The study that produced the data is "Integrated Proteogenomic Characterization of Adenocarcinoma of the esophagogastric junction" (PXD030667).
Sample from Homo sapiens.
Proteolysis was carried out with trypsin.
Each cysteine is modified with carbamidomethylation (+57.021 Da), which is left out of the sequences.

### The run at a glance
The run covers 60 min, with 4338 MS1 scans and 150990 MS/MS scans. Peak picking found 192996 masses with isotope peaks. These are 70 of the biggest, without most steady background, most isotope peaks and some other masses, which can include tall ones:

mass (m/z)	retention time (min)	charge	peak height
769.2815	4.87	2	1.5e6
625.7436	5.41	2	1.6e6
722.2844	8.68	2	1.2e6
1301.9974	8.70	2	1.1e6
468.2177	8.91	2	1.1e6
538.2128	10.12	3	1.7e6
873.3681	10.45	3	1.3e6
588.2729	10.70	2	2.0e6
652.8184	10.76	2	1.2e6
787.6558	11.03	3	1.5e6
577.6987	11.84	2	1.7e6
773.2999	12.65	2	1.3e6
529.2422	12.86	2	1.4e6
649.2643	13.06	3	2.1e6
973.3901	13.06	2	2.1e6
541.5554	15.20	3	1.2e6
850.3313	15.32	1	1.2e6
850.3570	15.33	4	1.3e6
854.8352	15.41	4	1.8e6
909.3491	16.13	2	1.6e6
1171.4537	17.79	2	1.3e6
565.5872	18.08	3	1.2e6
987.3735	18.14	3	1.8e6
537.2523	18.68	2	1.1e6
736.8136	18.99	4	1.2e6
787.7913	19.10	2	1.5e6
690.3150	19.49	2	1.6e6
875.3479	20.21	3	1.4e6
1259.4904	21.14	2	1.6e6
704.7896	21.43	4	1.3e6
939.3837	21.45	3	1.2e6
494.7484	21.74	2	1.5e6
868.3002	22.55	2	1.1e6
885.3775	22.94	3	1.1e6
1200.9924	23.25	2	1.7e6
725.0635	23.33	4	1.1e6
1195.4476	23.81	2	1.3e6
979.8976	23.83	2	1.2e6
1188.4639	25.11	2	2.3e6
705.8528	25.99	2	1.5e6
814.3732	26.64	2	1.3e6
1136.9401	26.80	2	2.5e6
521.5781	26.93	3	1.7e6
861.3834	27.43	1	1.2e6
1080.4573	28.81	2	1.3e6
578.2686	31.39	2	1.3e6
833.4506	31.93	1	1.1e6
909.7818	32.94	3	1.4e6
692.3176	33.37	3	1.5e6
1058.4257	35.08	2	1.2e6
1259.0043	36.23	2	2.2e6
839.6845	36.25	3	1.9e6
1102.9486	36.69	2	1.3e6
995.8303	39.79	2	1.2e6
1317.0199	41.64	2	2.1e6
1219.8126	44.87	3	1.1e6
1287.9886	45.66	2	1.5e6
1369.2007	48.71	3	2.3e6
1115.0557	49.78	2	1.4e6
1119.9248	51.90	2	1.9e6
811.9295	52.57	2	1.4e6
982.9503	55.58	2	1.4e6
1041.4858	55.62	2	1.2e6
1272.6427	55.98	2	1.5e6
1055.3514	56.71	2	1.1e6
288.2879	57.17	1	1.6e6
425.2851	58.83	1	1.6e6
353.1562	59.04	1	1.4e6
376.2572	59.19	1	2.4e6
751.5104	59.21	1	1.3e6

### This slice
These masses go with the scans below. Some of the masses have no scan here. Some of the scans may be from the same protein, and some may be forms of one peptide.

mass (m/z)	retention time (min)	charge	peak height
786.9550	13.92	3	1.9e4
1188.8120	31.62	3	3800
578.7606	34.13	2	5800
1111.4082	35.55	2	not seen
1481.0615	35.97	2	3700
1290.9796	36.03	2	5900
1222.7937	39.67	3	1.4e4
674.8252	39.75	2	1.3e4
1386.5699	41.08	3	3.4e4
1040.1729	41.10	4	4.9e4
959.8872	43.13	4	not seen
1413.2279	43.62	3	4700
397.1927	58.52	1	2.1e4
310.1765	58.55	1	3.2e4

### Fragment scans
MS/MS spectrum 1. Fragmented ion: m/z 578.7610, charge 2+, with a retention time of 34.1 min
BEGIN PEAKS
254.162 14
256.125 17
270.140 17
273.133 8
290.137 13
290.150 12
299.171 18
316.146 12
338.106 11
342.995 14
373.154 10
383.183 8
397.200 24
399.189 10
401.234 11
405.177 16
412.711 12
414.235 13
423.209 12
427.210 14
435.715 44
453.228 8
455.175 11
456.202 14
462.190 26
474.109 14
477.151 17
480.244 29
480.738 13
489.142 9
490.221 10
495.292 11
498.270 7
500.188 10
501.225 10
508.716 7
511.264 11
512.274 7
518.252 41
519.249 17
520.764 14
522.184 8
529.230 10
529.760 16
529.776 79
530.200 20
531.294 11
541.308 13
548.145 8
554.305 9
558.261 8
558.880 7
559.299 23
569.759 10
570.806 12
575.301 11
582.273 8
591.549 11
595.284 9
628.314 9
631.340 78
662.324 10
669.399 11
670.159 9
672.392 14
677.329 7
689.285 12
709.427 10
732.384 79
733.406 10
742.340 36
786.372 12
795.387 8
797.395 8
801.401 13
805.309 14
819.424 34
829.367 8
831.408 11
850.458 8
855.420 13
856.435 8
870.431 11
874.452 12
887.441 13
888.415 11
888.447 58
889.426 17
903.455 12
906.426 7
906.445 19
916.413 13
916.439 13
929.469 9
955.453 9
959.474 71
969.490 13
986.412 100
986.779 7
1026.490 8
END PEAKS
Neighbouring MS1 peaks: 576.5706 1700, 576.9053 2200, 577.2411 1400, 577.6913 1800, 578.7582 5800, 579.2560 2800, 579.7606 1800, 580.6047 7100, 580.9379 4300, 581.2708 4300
Ion assignments: 290.150 = y2, 338.106 = b3, 405.177 = y3, 480.244 = y9-H3PO4^2, 501.225 = y4-NH3, 518.252 = y4, 529.230 = y9^2, 529.776 = prec-H3PO4^2, 541.308 = b6-H3PO4, 569.759 = prec-H2O^2, 631.340 = y5, 732.384 = y6, 801.401 = y7-H2O, 819.424 = y7, 888.447 = y8-H3PO4, 959.474 = y9-H3PO4, 986.412 = y8
Top candidate: VAS(+79.97)STLLDDR
How sure: 0.90
Other contenders: VASS(+79.97)TLLDDR, 0.10
These differ only in where the modification sits.
Protein: General vesicular transport factor p115 (USO1, O60763)

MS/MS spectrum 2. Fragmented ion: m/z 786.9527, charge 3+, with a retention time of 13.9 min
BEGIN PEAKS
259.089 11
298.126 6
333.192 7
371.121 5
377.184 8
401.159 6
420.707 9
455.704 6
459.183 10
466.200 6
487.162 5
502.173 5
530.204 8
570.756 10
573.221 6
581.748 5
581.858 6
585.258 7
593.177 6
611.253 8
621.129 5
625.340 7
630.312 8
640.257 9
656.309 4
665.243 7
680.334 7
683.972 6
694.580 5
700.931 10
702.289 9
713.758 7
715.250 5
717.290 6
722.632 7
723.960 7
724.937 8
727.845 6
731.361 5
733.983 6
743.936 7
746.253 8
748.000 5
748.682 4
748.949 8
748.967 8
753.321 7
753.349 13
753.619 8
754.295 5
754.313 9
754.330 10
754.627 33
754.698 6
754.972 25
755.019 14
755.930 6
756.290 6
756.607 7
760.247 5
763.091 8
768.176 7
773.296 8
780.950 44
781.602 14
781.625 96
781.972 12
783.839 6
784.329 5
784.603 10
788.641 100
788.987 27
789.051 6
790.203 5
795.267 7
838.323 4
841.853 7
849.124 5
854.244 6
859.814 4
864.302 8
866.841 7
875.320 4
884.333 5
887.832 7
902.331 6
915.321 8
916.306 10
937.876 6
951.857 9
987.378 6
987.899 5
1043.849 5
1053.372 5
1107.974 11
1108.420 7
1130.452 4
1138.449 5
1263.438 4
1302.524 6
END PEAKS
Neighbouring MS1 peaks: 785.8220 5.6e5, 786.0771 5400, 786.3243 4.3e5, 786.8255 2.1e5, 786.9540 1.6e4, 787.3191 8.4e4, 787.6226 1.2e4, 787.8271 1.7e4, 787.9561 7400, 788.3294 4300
Ion assignments: 377.184 = y6^2, 420.707 = y7^2, 487.162 = b3, 753.349 = y6, 754.295 = prec-H3PO4^3, 760.247 = b10^2, 780.950 = prec-H2O^3, 864.302 = y13-NH3^2
Top candidate: KY(+79.97)DKCCPDY(+79.97)ESFCAEVK
How sure: 0.35
Other contenders: KYDKCCPDY(+79.97)ES(+79.97)FCAEVK, 0.15; KY(+79.97)DKCCPDYES(+79.97)FCAEVK, 0.10
These differ only in where the modification sits.
Protein: Isoform C of Proteoglycan 4 (PRG4, Q92954-3), if the peptide is right

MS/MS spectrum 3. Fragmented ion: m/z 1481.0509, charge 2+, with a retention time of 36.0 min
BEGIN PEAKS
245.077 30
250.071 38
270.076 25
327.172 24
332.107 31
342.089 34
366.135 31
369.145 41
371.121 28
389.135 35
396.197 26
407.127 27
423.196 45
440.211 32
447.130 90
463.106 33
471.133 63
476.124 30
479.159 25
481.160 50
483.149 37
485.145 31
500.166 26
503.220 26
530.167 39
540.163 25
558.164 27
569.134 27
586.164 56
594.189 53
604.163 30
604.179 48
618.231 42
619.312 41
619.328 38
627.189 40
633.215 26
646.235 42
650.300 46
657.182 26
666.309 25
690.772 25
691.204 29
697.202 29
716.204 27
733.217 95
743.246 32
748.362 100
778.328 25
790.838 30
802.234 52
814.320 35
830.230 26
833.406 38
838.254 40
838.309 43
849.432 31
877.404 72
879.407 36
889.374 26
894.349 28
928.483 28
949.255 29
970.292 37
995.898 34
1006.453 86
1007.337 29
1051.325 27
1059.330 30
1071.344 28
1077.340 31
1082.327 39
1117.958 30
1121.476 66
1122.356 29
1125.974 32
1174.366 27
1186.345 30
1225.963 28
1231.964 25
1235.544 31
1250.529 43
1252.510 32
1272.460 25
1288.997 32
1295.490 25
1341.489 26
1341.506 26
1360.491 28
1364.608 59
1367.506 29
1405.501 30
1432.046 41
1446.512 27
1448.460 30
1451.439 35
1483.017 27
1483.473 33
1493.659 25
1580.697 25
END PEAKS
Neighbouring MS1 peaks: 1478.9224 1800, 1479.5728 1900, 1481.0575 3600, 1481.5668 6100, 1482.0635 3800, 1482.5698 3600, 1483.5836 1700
Ion assignments: 245.077 = y2-H2O, 332.107 = y3-H2O, 423.196 = b4, 479.159 = y4, 594.189 = y5, 619.312 = b6, 691.204 = y6-H2O, 748.362 = b7, 838.254 = y7, 877.404 = b8, 995.898 = b18-H2O^2, 1006.453 = b9, 1082.327 = y9, 1117.958 = b20-H2O^2, 1121.476 = b10, 1250.529 = b11, 1341.506 = b24-NH3^2, 1451.439 = y13-H2O
Top candidate: DLGHPVEEEDELESGDQEDEDDESED
How sure: 0.90
Protein: General vesicular transport factor p115 (USO1, O60763)

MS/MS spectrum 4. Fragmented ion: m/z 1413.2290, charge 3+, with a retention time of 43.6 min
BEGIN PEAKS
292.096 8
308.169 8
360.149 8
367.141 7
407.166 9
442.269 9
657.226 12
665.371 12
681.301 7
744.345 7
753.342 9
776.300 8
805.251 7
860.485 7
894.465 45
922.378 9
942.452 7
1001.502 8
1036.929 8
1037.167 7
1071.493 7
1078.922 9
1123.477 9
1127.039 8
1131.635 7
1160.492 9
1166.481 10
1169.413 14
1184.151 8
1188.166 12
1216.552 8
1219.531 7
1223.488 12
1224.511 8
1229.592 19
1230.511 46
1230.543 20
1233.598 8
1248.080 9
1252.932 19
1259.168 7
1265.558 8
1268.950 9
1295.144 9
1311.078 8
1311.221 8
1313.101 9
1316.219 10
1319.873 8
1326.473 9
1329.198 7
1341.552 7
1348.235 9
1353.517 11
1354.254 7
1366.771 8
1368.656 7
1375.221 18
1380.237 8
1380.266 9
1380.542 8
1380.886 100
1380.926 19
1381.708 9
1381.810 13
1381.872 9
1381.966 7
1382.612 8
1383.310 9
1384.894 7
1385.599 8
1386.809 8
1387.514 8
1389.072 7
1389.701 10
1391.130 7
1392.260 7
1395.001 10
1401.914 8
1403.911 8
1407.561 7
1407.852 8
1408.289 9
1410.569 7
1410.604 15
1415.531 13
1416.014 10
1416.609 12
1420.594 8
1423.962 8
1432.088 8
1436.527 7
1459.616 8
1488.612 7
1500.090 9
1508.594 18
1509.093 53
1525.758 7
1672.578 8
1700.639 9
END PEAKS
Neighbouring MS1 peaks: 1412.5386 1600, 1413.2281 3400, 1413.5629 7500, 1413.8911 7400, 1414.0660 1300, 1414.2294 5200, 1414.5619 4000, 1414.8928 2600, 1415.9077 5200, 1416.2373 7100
Ion assignments: 860.485 = b8, 894.465 = y8, 1036.929 = b18^2, 1169.413 = y20^2, 1229.592 = b11-H2O, 1252.932 = y21^2, 1380.542 = prec-H3PO4^3, 1407.561 = prec-NH3^3, 1672.578 = b28^2, 1700.639 = b30-H3PO4^2
Top candidate: LKDLGHPVEEEDELES(+79.97)GDQEDEDDES(+79.97)EDPGKDLDHI
How sure: 0.60
Protein: General vesicular transport factor p115 (USO1, O60763), if the peptide is right

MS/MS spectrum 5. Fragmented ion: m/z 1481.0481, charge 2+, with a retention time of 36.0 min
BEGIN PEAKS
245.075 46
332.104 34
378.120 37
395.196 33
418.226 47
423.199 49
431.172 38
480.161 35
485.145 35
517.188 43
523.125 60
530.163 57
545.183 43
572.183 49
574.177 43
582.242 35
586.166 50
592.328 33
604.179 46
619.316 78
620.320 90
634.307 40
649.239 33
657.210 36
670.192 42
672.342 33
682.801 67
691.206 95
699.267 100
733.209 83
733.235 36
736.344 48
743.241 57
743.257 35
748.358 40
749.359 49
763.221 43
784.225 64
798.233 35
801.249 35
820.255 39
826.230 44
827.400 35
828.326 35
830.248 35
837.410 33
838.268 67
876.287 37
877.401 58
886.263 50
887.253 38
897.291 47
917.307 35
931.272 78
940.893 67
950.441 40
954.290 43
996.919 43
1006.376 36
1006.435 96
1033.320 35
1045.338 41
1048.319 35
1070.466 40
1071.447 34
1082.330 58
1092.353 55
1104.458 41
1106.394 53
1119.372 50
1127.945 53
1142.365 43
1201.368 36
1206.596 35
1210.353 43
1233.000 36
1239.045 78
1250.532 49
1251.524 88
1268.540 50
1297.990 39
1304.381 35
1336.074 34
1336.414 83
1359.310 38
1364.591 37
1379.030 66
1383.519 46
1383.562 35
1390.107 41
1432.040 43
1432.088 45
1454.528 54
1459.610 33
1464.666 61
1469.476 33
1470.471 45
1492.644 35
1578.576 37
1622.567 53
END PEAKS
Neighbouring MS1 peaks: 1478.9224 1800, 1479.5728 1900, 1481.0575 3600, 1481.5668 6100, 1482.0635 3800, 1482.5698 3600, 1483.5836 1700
The same precursor as scan 3 and at about the same time. Recurring here: scan 3's b4, b6, b7, b8, b9, b11, y7 and y9.
Ion assignments: 245.075 = y2-H2O, 332.104 = y3-H2O, 423.199 = b4, 619.316 = b6, 691.206 = y6-H2O, 748.358 = b7, 820.255 = y7-H2O, 838.268 = y7, 877.401 = b8, 1006.435 = b9, 1082.330 = y9, 1250.532 = b11, 1297.990 = b23-NH3^2, 1469.476 = y13, 1470.471 = y13 iso1, 1492.644 = b13
Top candidate: DLGHPVEEEDELESGDQEDEDDESED
How sure: 0.90
Protein: General vesicular transport factor p115 (USO1, O60763)

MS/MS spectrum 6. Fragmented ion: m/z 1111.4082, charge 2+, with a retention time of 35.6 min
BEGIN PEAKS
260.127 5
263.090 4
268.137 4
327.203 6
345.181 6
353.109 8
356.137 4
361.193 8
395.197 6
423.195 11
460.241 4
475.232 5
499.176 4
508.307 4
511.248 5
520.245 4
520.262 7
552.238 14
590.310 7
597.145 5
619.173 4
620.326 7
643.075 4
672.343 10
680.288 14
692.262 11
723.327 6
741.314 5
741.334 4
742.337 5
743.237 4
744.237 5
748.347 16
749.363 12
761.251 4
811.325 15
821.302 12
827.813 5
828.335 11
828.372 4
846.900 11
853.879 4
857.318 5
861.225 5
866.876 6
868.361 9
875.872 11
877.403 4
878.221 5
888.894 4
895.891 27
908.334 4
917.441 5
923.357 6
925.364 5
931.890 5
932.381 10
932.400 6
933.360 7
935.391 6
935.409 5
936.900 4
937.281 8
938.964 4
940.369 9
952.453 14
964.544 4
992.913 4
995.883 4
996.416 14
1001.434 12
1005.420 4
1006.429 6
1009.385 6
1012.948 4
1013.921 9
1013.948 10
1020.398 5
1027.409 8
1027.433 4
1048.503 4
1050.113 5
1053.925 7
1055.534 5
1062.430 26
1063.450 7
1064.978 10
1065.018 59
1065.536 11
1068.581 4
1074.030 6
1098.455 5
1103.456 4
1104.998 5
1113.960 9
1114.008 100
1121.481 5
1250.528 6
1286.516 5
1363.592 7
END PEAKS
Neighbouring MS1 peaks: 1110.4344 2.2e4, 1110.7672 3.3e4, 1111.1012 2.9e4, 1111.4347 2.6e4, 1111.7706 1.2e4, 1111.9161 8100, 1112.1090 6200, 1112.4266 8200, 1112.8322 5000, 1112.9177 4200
Against scan 5, the neutral mass is about 739.28 Da lighter. The peaks in common include that scan's b4, b8, b9 and b11.
Ion assignments: 263.090 = y2, 423.195 = b4, 520.245 = b5, 552.238 = b10-H2O^2, 761.251 = y7-H3PO4, 877.403 = b8, 1006.429 = b9, 1053.925 = y18^2, 1062.430 = prec-H3PO4^2, 1103.456 = b10-H2O, 1121.481 = b10, 1250.528 = b11, 1363.592 = b12
Top candidate: DLGHPVEEEDELES(+79.97)GDQED
How sure: 0.70
Protein: General vesicular transport factor p115 (USO1, O60763), if the peptide is right

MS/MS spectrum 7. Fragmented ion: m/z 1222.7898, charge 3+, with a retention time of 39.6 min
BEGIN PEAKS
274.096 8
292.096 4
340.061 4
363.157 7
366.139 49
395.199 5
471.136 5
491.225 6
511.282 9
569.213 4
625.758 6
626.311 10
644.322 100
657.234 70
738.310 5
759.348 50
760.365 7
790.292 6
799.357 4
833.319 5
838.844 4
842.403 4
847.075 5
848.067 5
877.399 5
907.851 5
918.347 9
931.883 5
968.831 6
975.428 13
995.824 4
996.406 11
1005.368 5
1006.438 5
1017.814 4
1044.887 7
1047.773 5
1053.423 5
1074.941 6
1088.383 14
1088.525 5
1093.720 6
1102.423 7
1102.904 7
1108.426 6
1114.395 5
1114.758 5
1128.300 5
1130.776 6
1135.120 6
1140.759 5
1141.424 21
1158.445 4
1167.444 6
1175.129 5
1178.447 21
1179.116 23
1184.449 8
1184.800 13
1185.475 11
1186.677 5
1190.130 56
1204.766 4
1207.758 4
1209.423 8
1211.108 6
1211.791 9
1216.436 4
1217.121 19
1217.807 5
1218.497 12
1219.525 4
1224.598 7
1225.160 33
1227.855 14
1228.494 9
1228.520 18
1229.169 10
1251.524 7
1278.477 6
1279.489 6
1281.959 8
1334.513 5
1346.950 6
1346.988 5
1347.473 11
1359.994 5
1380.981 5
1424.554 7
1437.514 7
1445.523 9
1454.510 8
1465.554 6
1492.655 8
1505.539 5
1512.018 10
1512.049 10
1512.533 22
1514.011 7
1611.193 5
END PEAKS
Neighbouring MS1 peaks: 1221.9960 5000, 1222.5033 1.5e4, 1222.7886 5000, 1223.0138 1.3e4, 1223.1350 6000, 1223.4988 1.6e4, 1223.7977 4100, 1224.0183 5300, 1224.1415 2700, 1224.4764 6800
Relative to scan 5, this peptide measures about 705.27 Da heavier. Recurring here: scan 5's b8, b9 and b13.
Ion assignments: 511.282 = PGKDL internal, 625.758 = b11^2, 626.311 = y6-H2O, 644.322 = y6, 759.348 = y7, 877.399 = b8, 918.347 = y16^2, 975.428 = y9, 1006.438 = b9, 1044.887 = b18^2, 1053.423 = b19-H3PO4^2, 1102.423 = b19^2, 1184.449 = y31^3, 1190.130 = prec-H3PO4^3, 1217.121 = prec-NH3^3, 1281.959 = b22^2, 1334.513 = y12, 1380.981 = b24-H2O^2, 1445.523 = b25-H2O^2, 1454.510 = b25^2, 1492.655 = b13, 1512.049 = b26^2
Top candidate: DLGHPVEEEDELES(+79.97)GDQEDEDDESEDPGKDLD
How sure: 0.90
Protein: General vesicular transport factor p115 (USO1, O60763)

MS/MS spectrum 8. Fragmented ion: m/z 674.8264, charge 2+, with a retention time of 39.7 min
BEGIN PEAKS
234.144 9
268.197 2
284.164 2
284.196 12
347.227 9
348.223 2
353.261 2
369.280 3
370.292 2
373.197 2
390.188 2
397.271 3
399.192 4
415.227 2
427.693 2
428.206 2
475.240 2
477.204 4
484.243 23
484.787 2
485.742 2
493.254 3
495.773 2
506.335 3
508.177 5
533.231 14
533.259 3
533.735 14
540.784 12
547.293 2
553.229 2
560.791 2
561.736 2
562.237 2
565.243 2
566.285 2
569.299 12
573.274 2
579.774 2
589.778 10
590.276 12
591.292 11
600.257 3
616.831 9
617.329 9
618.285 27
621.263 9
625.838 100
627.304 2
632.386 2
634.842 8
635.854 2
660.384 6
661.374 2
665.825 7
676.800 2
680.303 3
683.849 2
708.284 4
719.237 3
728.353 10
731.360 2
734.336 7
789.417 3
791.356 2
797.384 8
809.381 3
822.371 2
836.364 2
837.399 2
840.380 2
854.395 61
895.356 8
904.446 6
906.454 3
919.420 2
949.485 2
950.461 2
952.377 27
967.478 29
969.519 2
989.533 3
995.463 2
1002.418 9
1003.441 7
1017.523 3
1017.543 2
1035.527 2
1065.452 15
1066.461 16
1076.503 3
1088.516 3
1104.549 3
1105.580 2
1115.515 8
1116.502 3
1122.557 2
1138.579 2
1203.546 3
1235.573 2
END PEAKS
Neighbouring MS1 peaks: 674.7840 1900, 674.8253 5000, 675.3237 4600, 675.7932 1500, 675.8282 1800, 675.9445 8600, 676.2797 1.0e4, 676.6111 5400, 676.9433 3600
Ion assignments: 234.144 = y2, 284.196 = b3, 347.227 = y3, 399.192 = y7-H3PO4^2, 484.243 = y9-H3PO4^2, 533.231 = y9^2, 533.735 = y9^2 iso1, 540.784 = y10-H3PO4^2, 569.299 = y11-H3PO4^2, 589.778 = y10^2, 590.276 = y10^2 iso1, 591.292 = y5, 618.285 = y11^2, 625.838 = prec-H3PO4^2, 660.384 = b7-H3PO4, 665.825 = prec-H2O^2, 728.353 = y6, 789.417 = b8-H3PO4, 797.384 = y7-H3PO4, 854.395 = y8-H3PO4, 895.356 = y7, 904.446 = b9-H3PO4, 952.377 = y8, 967.478 = y9-H3PO4, 1002.418 = b9, 1017.543 = b10-H3PO4, 1065.452 = y9, 1066.461 = y9 iso1, 1104.549 = b11-H3PO4, 1115.515 = b10, 1235.573 = y11
Top candidate: LGILGS(+79.97)HEDLSK
How sure: 0.99
Protein: Short transient receptor potential channel 6 (TRPC6, Q9Y210)

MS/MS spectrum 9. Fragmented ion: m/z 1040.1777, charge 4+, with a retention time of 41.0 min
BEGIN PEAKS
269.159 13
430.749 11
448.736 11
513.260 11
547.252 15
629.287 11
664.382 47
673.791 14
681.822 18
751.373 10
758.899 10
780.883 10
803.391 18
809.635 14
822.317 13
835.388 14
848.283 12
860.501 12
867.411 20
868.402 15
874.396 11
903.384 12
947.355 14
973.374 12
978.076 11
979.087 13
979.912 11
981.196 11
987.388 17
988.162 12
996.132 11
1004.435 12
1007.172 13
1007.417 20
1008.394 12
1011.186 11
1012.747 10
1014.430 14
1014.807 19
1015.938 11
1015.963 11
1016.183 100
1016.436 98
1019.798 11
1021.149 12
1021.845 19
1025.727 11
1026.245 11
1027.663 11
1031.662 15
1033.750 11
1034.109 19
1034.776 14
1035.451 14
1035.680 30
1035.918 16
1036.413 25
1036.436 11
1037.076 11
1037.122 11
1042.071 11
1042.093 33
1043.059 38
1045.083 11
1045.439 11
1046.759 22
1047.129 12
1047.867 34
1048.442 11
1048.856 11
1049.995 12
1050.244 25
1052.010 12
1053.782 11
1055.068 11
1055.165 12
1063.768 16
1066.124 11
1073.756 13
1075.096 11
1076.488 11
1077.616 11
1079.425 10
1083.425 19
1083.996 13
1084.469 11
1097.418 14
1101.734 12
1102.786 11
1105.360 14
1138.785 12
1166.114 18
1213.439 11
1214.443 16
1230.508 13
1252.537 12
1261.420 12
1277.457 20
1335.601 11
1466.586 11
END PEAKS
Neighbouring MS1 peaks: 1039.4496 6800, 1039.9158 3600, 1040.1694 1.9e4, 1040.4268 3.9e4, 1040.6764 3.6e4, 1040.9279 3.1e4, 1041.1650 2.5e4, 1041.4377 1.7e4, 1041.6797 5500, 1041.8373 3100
Ion assignments: 269.159 = y2, 430.749 = b8^2, 664.382 = b6, 681.822 = b12^2, 860.501 = b8, 867.411 = b15^2, 1035.680 = prec-H2O^4, 1035.918 = prec-NH3^4, 1083.425 = y18^2, 1277.457 = y22^2
Top candidate: LKDLGHPVEEEDELESGDQEDEDDES(+79.97)EDPGKDLDHI
How sure: 0.40
Other contenders: LKDLGHPVEEEDELES(+79.97)GDQEDEDDESEDPGKDLDHI, 0.20
These differ only in where the modification sits.
Protein: General vesicular transport factor p115 (USO1, O60763), if the peptide is right

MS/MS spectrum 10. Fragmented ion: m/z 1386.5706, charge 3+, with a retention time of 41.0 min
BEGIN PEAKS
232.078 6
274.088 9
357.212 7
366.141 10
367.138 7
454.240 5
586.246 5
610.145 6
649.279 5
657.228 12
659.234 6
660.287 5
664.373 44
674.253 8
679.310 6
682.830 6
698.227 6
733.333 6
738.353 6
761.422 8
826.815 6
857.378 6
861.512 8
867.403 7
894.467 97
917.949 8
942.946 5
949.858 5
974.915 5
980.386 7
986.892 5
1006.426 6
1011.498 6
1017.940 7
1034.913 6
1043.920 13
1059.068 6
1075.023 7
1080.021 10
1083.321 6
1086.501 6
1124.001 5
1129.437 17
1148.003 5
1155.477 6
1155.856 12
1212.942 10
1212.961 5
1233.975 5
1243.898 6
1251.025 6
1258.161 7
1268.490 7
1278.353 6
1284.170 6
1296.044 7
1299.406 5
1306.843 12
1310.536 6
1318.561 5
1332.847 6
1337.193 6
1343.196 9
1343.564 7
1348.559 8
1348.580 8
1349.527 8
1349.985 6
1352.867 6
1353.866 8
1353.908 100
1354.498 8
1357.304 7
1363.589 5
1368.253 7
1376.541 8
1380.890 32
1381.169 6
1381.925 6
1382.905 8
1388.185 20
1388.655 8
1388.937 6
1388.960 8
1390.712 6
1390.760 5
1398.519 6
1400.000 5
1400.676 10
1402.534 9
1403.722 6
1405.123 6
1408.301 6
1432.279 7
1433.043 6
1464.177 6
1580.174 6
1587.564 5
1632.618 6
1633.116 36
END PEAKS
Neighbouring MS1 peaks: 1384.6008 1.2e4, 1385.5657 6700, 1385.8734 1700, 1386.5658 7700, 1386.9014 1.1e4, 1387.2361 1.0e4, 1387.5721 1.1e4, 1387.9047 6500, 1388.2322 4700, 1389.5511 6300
Ion assignments: 357.212 = b3, 664.373 = b6, 761.422 = b7, 867.403 = b15^2, 894.467 = y8, 1034.913 = y18-NH3^2, 1129.437 = y20^2, 1212.942 = y21^2, 1296.044 = b23-H3PO4^2, 1349.527 = y24-H3PO4^2, 1353.908 = prec-H3PO4^3, 1380.890 = prec-NH3^3, 1398.519 = y24^2, 1402.534 = b24^2, 1632.618 = b28^2
Top candidate: LKDLGHPVEEEDELES(+79.97)GDQEDEDDESEDPGKDLDHI
How sure: 0.85
Protein: General vesicular transport factor p115 (USO1, O60763)

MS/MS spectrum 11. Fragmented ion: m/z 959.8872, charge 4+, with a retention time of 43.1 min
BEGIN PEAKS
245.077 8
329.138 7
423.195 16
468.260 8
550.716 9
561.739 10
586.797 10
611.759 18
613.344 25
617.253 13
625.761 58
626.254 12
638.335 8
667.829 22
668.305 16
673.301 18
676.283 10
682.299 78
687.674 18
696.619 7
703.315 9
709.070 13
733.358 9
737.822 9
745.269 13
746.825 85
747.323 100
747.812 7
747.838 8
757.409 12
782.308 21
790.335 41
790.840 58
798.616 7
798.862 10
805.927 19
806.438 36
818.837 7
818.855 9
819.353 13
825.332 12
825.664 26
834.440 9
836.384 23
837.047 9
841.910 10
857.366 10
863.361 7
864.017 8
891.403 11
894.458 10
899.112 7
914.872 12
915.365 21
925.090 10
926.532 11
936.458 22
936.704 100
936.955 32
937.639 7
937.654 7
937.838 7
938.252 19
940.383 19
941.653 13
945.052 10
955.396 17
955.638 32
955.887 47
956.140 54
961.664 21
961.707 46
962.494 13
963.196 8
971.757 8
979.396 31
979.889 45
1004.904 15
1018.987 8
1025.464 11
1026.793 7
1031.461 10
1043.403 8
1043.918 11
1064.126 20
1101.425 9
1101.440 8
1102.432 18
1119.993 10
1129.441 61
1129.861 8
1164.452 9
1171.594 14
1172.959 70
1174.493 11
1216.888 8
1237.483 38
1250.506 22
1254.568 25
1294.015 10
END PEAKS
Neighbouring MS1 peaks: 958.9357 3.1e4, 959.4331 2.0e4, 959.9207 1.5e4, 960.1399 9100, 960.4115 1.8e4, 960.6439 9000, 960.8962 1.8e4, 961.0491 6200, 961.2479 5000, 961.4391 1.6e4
Ion assignments: 423.195 = b4, 625.761 = b11^2, 673.301 = b12-H2O^2, 682.299 = b12^2, 737.822 = b13-H2O^2, 746.825 = b13^2, 747.323 = b13^2 iso1, 782.308 = y21^3, 790.335 = b14^2, 790.840 = b14^2 iso1, 818.855 = b15^2, 819.353 = b15^2 iso1, 825.332 = y22^3, 825.664 = y22^3 iso1, 857.366 = y15^2, 894.458 = y8, 914.872 = y16^2, 940.383 = b17^2, 955.396 = prec-H2O^4, 955.638 = prec-NH3^4, 955.887 = prec-NH3^4 iso1, 956.140 = prec-NH3^4 iso2, 979.396 = y17^2, 1004.904 = b18^2, 1043.403 = y18^2, 1129.441 = y20^2, 1164.452 = y21-NH3^2, 1172.959 = y21^2, 1237.483 = y22^2, 1250.506 = b11, 1294.015 = y23^2
Top candidate: DLGHPVEEEDELESGDQEDEDDESEDPGKDLDHI
How sure: 0.90
Protein: General vesicular transport factor p115 (USO1, O60763)

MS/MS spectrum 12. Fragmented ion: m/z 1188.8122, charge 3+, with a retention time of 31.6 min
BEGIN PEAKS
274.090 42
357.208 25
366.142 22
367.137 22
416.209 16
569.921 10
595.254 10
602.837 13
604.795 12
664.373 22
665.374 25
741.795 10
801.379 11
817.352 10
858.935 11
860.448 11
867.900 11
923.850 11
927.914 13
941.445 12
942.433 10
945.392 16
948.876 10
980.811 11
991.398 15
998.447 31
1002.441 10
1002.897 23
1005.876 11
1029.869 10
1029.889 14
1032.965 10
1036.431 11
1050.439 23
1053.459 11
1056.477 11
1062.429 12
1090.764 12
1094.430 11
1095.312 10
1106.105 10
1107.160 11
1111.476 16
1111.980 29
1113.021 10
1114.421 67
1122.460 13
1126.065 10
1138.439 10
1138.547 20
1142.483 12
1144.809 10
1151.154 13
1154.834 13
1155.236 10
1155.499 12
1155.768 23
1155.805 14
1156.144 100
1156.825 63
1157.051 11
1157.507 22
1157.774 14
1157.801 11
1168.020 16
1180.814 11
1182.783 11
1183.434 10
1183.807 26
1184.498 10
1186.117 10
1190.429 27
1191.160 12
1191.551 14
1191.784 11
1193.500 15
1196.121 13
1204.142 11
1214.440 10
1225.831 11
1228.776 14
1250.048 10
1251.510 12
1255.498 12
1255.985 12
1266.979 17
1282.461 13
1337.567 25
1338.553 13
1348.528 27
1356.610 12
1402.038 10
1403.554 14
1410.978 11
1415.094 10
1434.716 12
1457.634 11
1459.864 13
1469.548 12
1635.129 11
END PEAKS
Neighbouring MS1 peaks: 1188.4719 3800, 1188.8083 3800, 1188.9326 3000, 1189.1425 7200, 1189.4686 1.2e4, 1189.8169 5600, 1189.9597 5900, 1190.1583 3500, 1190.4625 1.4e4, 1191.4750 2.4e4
Ion assignments: 357.208 = b3, 416.209 = y4, 664.373 = b6, 980.811 = y17^2, 1156.144 = prec-H3PO4^3, 1402.038 = y25-H3PO4^2
Top candidate: LKDLGHPVEEEDELESGDQEDEDDES(+79.97)EDPGK
How sure: 0.35
Other contenders: LKDLGHPVEEEDELES(+79.97)GDQEDEDDESEDPGK, 0.20
These differ only in where the modification sits.
Protein: General vesicular transport factor p115 (USO1, O60763), if the peptide is right

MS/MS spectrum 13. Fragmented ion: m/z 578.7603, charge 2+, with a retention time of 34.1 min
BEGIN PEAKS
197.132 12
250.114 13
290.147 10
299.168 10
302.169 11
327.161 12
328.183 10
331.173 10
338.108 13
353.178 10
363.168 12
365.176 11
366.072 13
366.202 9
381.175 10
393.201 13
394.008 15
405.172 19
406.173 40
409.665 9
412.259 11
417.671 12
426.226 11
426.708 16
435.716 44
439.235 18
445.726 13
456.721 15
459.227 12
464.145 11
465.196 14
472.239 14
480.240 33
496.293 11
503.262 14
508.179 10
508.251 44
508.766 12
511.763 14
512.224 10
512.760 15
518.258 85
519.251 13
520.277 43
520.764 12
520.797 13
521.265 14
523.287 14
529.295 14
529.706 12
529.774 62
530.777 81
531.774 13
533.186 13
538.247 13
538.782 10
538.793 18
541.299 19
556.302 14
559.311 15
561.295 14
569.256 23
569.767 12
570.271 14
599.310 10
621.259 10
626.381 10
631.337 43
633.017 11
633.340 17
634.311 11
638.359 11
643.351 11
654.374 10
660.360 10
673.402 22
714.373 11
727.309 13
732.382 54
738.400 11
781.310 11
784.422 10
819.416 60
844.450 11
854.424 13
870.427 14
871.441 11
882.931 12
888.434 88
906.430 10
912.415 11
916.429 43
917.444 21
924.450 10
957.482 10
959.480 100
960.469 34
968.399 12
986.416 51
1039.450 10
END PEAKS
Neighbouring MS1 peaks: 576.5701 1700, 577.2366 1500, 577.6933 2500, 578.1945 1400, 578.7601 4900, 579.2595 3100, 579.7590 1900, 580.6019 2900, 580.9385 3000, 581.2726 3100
The same precursor as scan 1 and at about the same time. Recurring here: scan 1's b3, y2, y3, y4, y5, y6, y7 and y8.
Ion assignments: 290.147 = y2, 302.169 = STL internal, 327.161 = b4-H3PO4, 338.108 = b3, 405.172 = y3, 480.240 = y9-H3PO4^2, 508.179 = b5-H2O, 518.258 = y4, 529.774 = prec-H3PO4^2, 541.299 = b6-H3PO4, 569.767 = prec-H2O^2, 570.271 = prec-H2O^2 iso1, 621.259 = b6-H2O, 631.337 = y5, 654.374 = b7-H3PO4, 714.373 = y6-H2O, 732.382 = y6, 819.416 = y7, 888.434 = y8-H3PO4, 959.480 = y9-H3PO4, 968.399 = y8-H2O, 986.416 = y8, 1039.450 = y9-H2O
Top candidate: VAS(+79.97)STLLDDR
How sure: 0.99
Protein: General vesicular transport factor p115 (USO1, O60763)

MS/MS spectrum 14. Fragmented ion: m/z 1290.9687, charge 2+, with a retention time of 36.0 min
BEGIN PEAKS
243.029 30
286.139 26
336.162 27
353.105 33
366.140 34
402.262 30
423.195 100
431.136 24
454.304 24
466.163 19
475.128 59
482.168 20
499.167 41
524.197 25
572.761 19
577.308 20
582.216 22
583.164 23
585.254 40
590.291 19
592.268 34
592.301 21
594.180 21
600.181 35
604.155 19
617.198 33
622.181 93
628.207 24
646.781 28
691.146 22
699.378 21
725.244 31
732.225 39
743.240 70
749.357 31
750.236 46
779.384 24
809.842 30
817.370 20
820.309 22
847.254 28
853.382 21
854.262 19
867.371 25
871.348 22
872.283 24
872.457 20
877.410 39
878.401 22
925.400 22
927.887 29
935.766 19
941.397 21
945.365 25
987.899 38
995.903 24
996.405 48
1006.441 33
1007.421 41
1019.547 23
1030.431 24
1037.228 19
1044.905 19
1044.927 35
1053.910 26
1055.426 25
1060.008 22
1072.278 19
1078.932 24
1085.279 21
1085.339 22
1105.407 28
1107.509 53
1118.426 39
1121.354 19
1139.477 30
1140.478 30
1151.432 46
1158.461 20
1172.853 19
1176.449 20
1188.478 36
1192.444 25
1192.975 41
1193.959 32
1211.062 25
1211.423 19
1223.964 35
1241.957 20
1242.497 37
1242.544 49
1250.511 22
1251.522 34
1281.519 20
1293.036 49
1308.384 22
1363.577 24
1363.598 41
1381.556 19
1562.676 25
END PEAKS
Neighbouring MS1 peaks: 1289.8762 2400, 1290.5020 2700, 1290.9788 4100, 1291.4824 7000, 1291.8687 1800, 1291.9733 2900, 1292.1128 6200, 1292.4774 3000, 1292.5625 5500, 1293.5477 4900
Compared with scan 7, the neutral mass is about 1085.42 Da lighter. The peaks in common include scan 7's b8, b9 and b18^2.
Ion assignments: 286.139 = b3, 423.195 = b4, 475.128 = y4-H2O, 622.181 = y5, 732.225 = y6-H2O, 750.236 = y6, 809.842 = b15-H3PO4^2, 847.254 = y7-H2O, 877.410 = b8, 995.903 = b18-H3PO4^2, 996.405 = b18-H3PO4^2 iso1, 1006.441 = b9, 1044.905 = b18^2, 1241.957 = prec-H3PO4^2, 1250.511 = b11, 1363.598 = b12
Top candidate: DLGHPVEEEDELES(+79.97)GDQEDEDD
How sure: 0.90
Protein: General vesicular transport factor p115 (USO1, O60763)

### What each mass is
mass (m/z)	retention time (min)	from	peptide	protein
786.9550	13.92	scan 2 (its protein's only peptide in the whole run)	KY(+79.97)DKCCPDY(+79.97)ESFCAEVK (only a guess)	PRG4, if the peptide is right (rests on one peptide)
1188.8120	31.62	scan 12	LKDLGHPVEEEDELESGDQEDEDDES(+79.97)EDPGK (only a guess)	USO1, if the peptide is right
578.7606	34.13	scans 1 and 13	VAS(+79.97)STLLDDR	USO1
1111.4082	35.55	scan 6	DLGHPVEEEDELES(+79.97)GDQED (uncertain)	USO1, if the peptide is right
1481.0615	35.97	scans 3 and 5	DLGHPVEEEDELESGDQEDEDDESED	USO1
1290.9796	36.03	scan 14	DLGHPVEEEDELES(+79.97)GDQEDEDD	USO1
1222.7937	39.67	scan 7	DLGHPVEEEDELES(+79.97)GDQEDEDDESEDPGKDLD	USO1
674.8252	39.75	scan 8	LGILGS(+79.97)HEDLSK	TRPC6
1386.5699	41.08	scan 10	LKDLGHPVEEEDELES(+79.97)GDQEDEDDESEDPGKDLDHI	USO1
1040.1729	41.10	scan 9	LKDLGHPVEEEDELESGDQEDEDDES(+79.97)EDPGKDLDHI (only a guess)	USO1, if the peptide is right
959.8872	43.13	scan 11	DLGHPVEEEDELESGDQEDEDDESEDPGKDLDHI	USO1
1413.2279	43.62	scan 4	LKDLGHPVEEEDELES(+79.97)GDQEDEDDES(+79.97)EDPGKDLDHI (uncertain)	USO1, if the peptide is right
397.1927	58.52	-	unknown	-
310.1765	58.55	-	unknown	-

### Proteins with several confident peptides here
- Scans 1, 3, 5, 7, 10, 11, 13 and 14: 6 peptides of General vesicular transport factor p115 (USO1, O60763). These scans cover residues 30-39 and 927-962 of its 962 residues. Scans 4, 6, 9 and 12 may belong here too.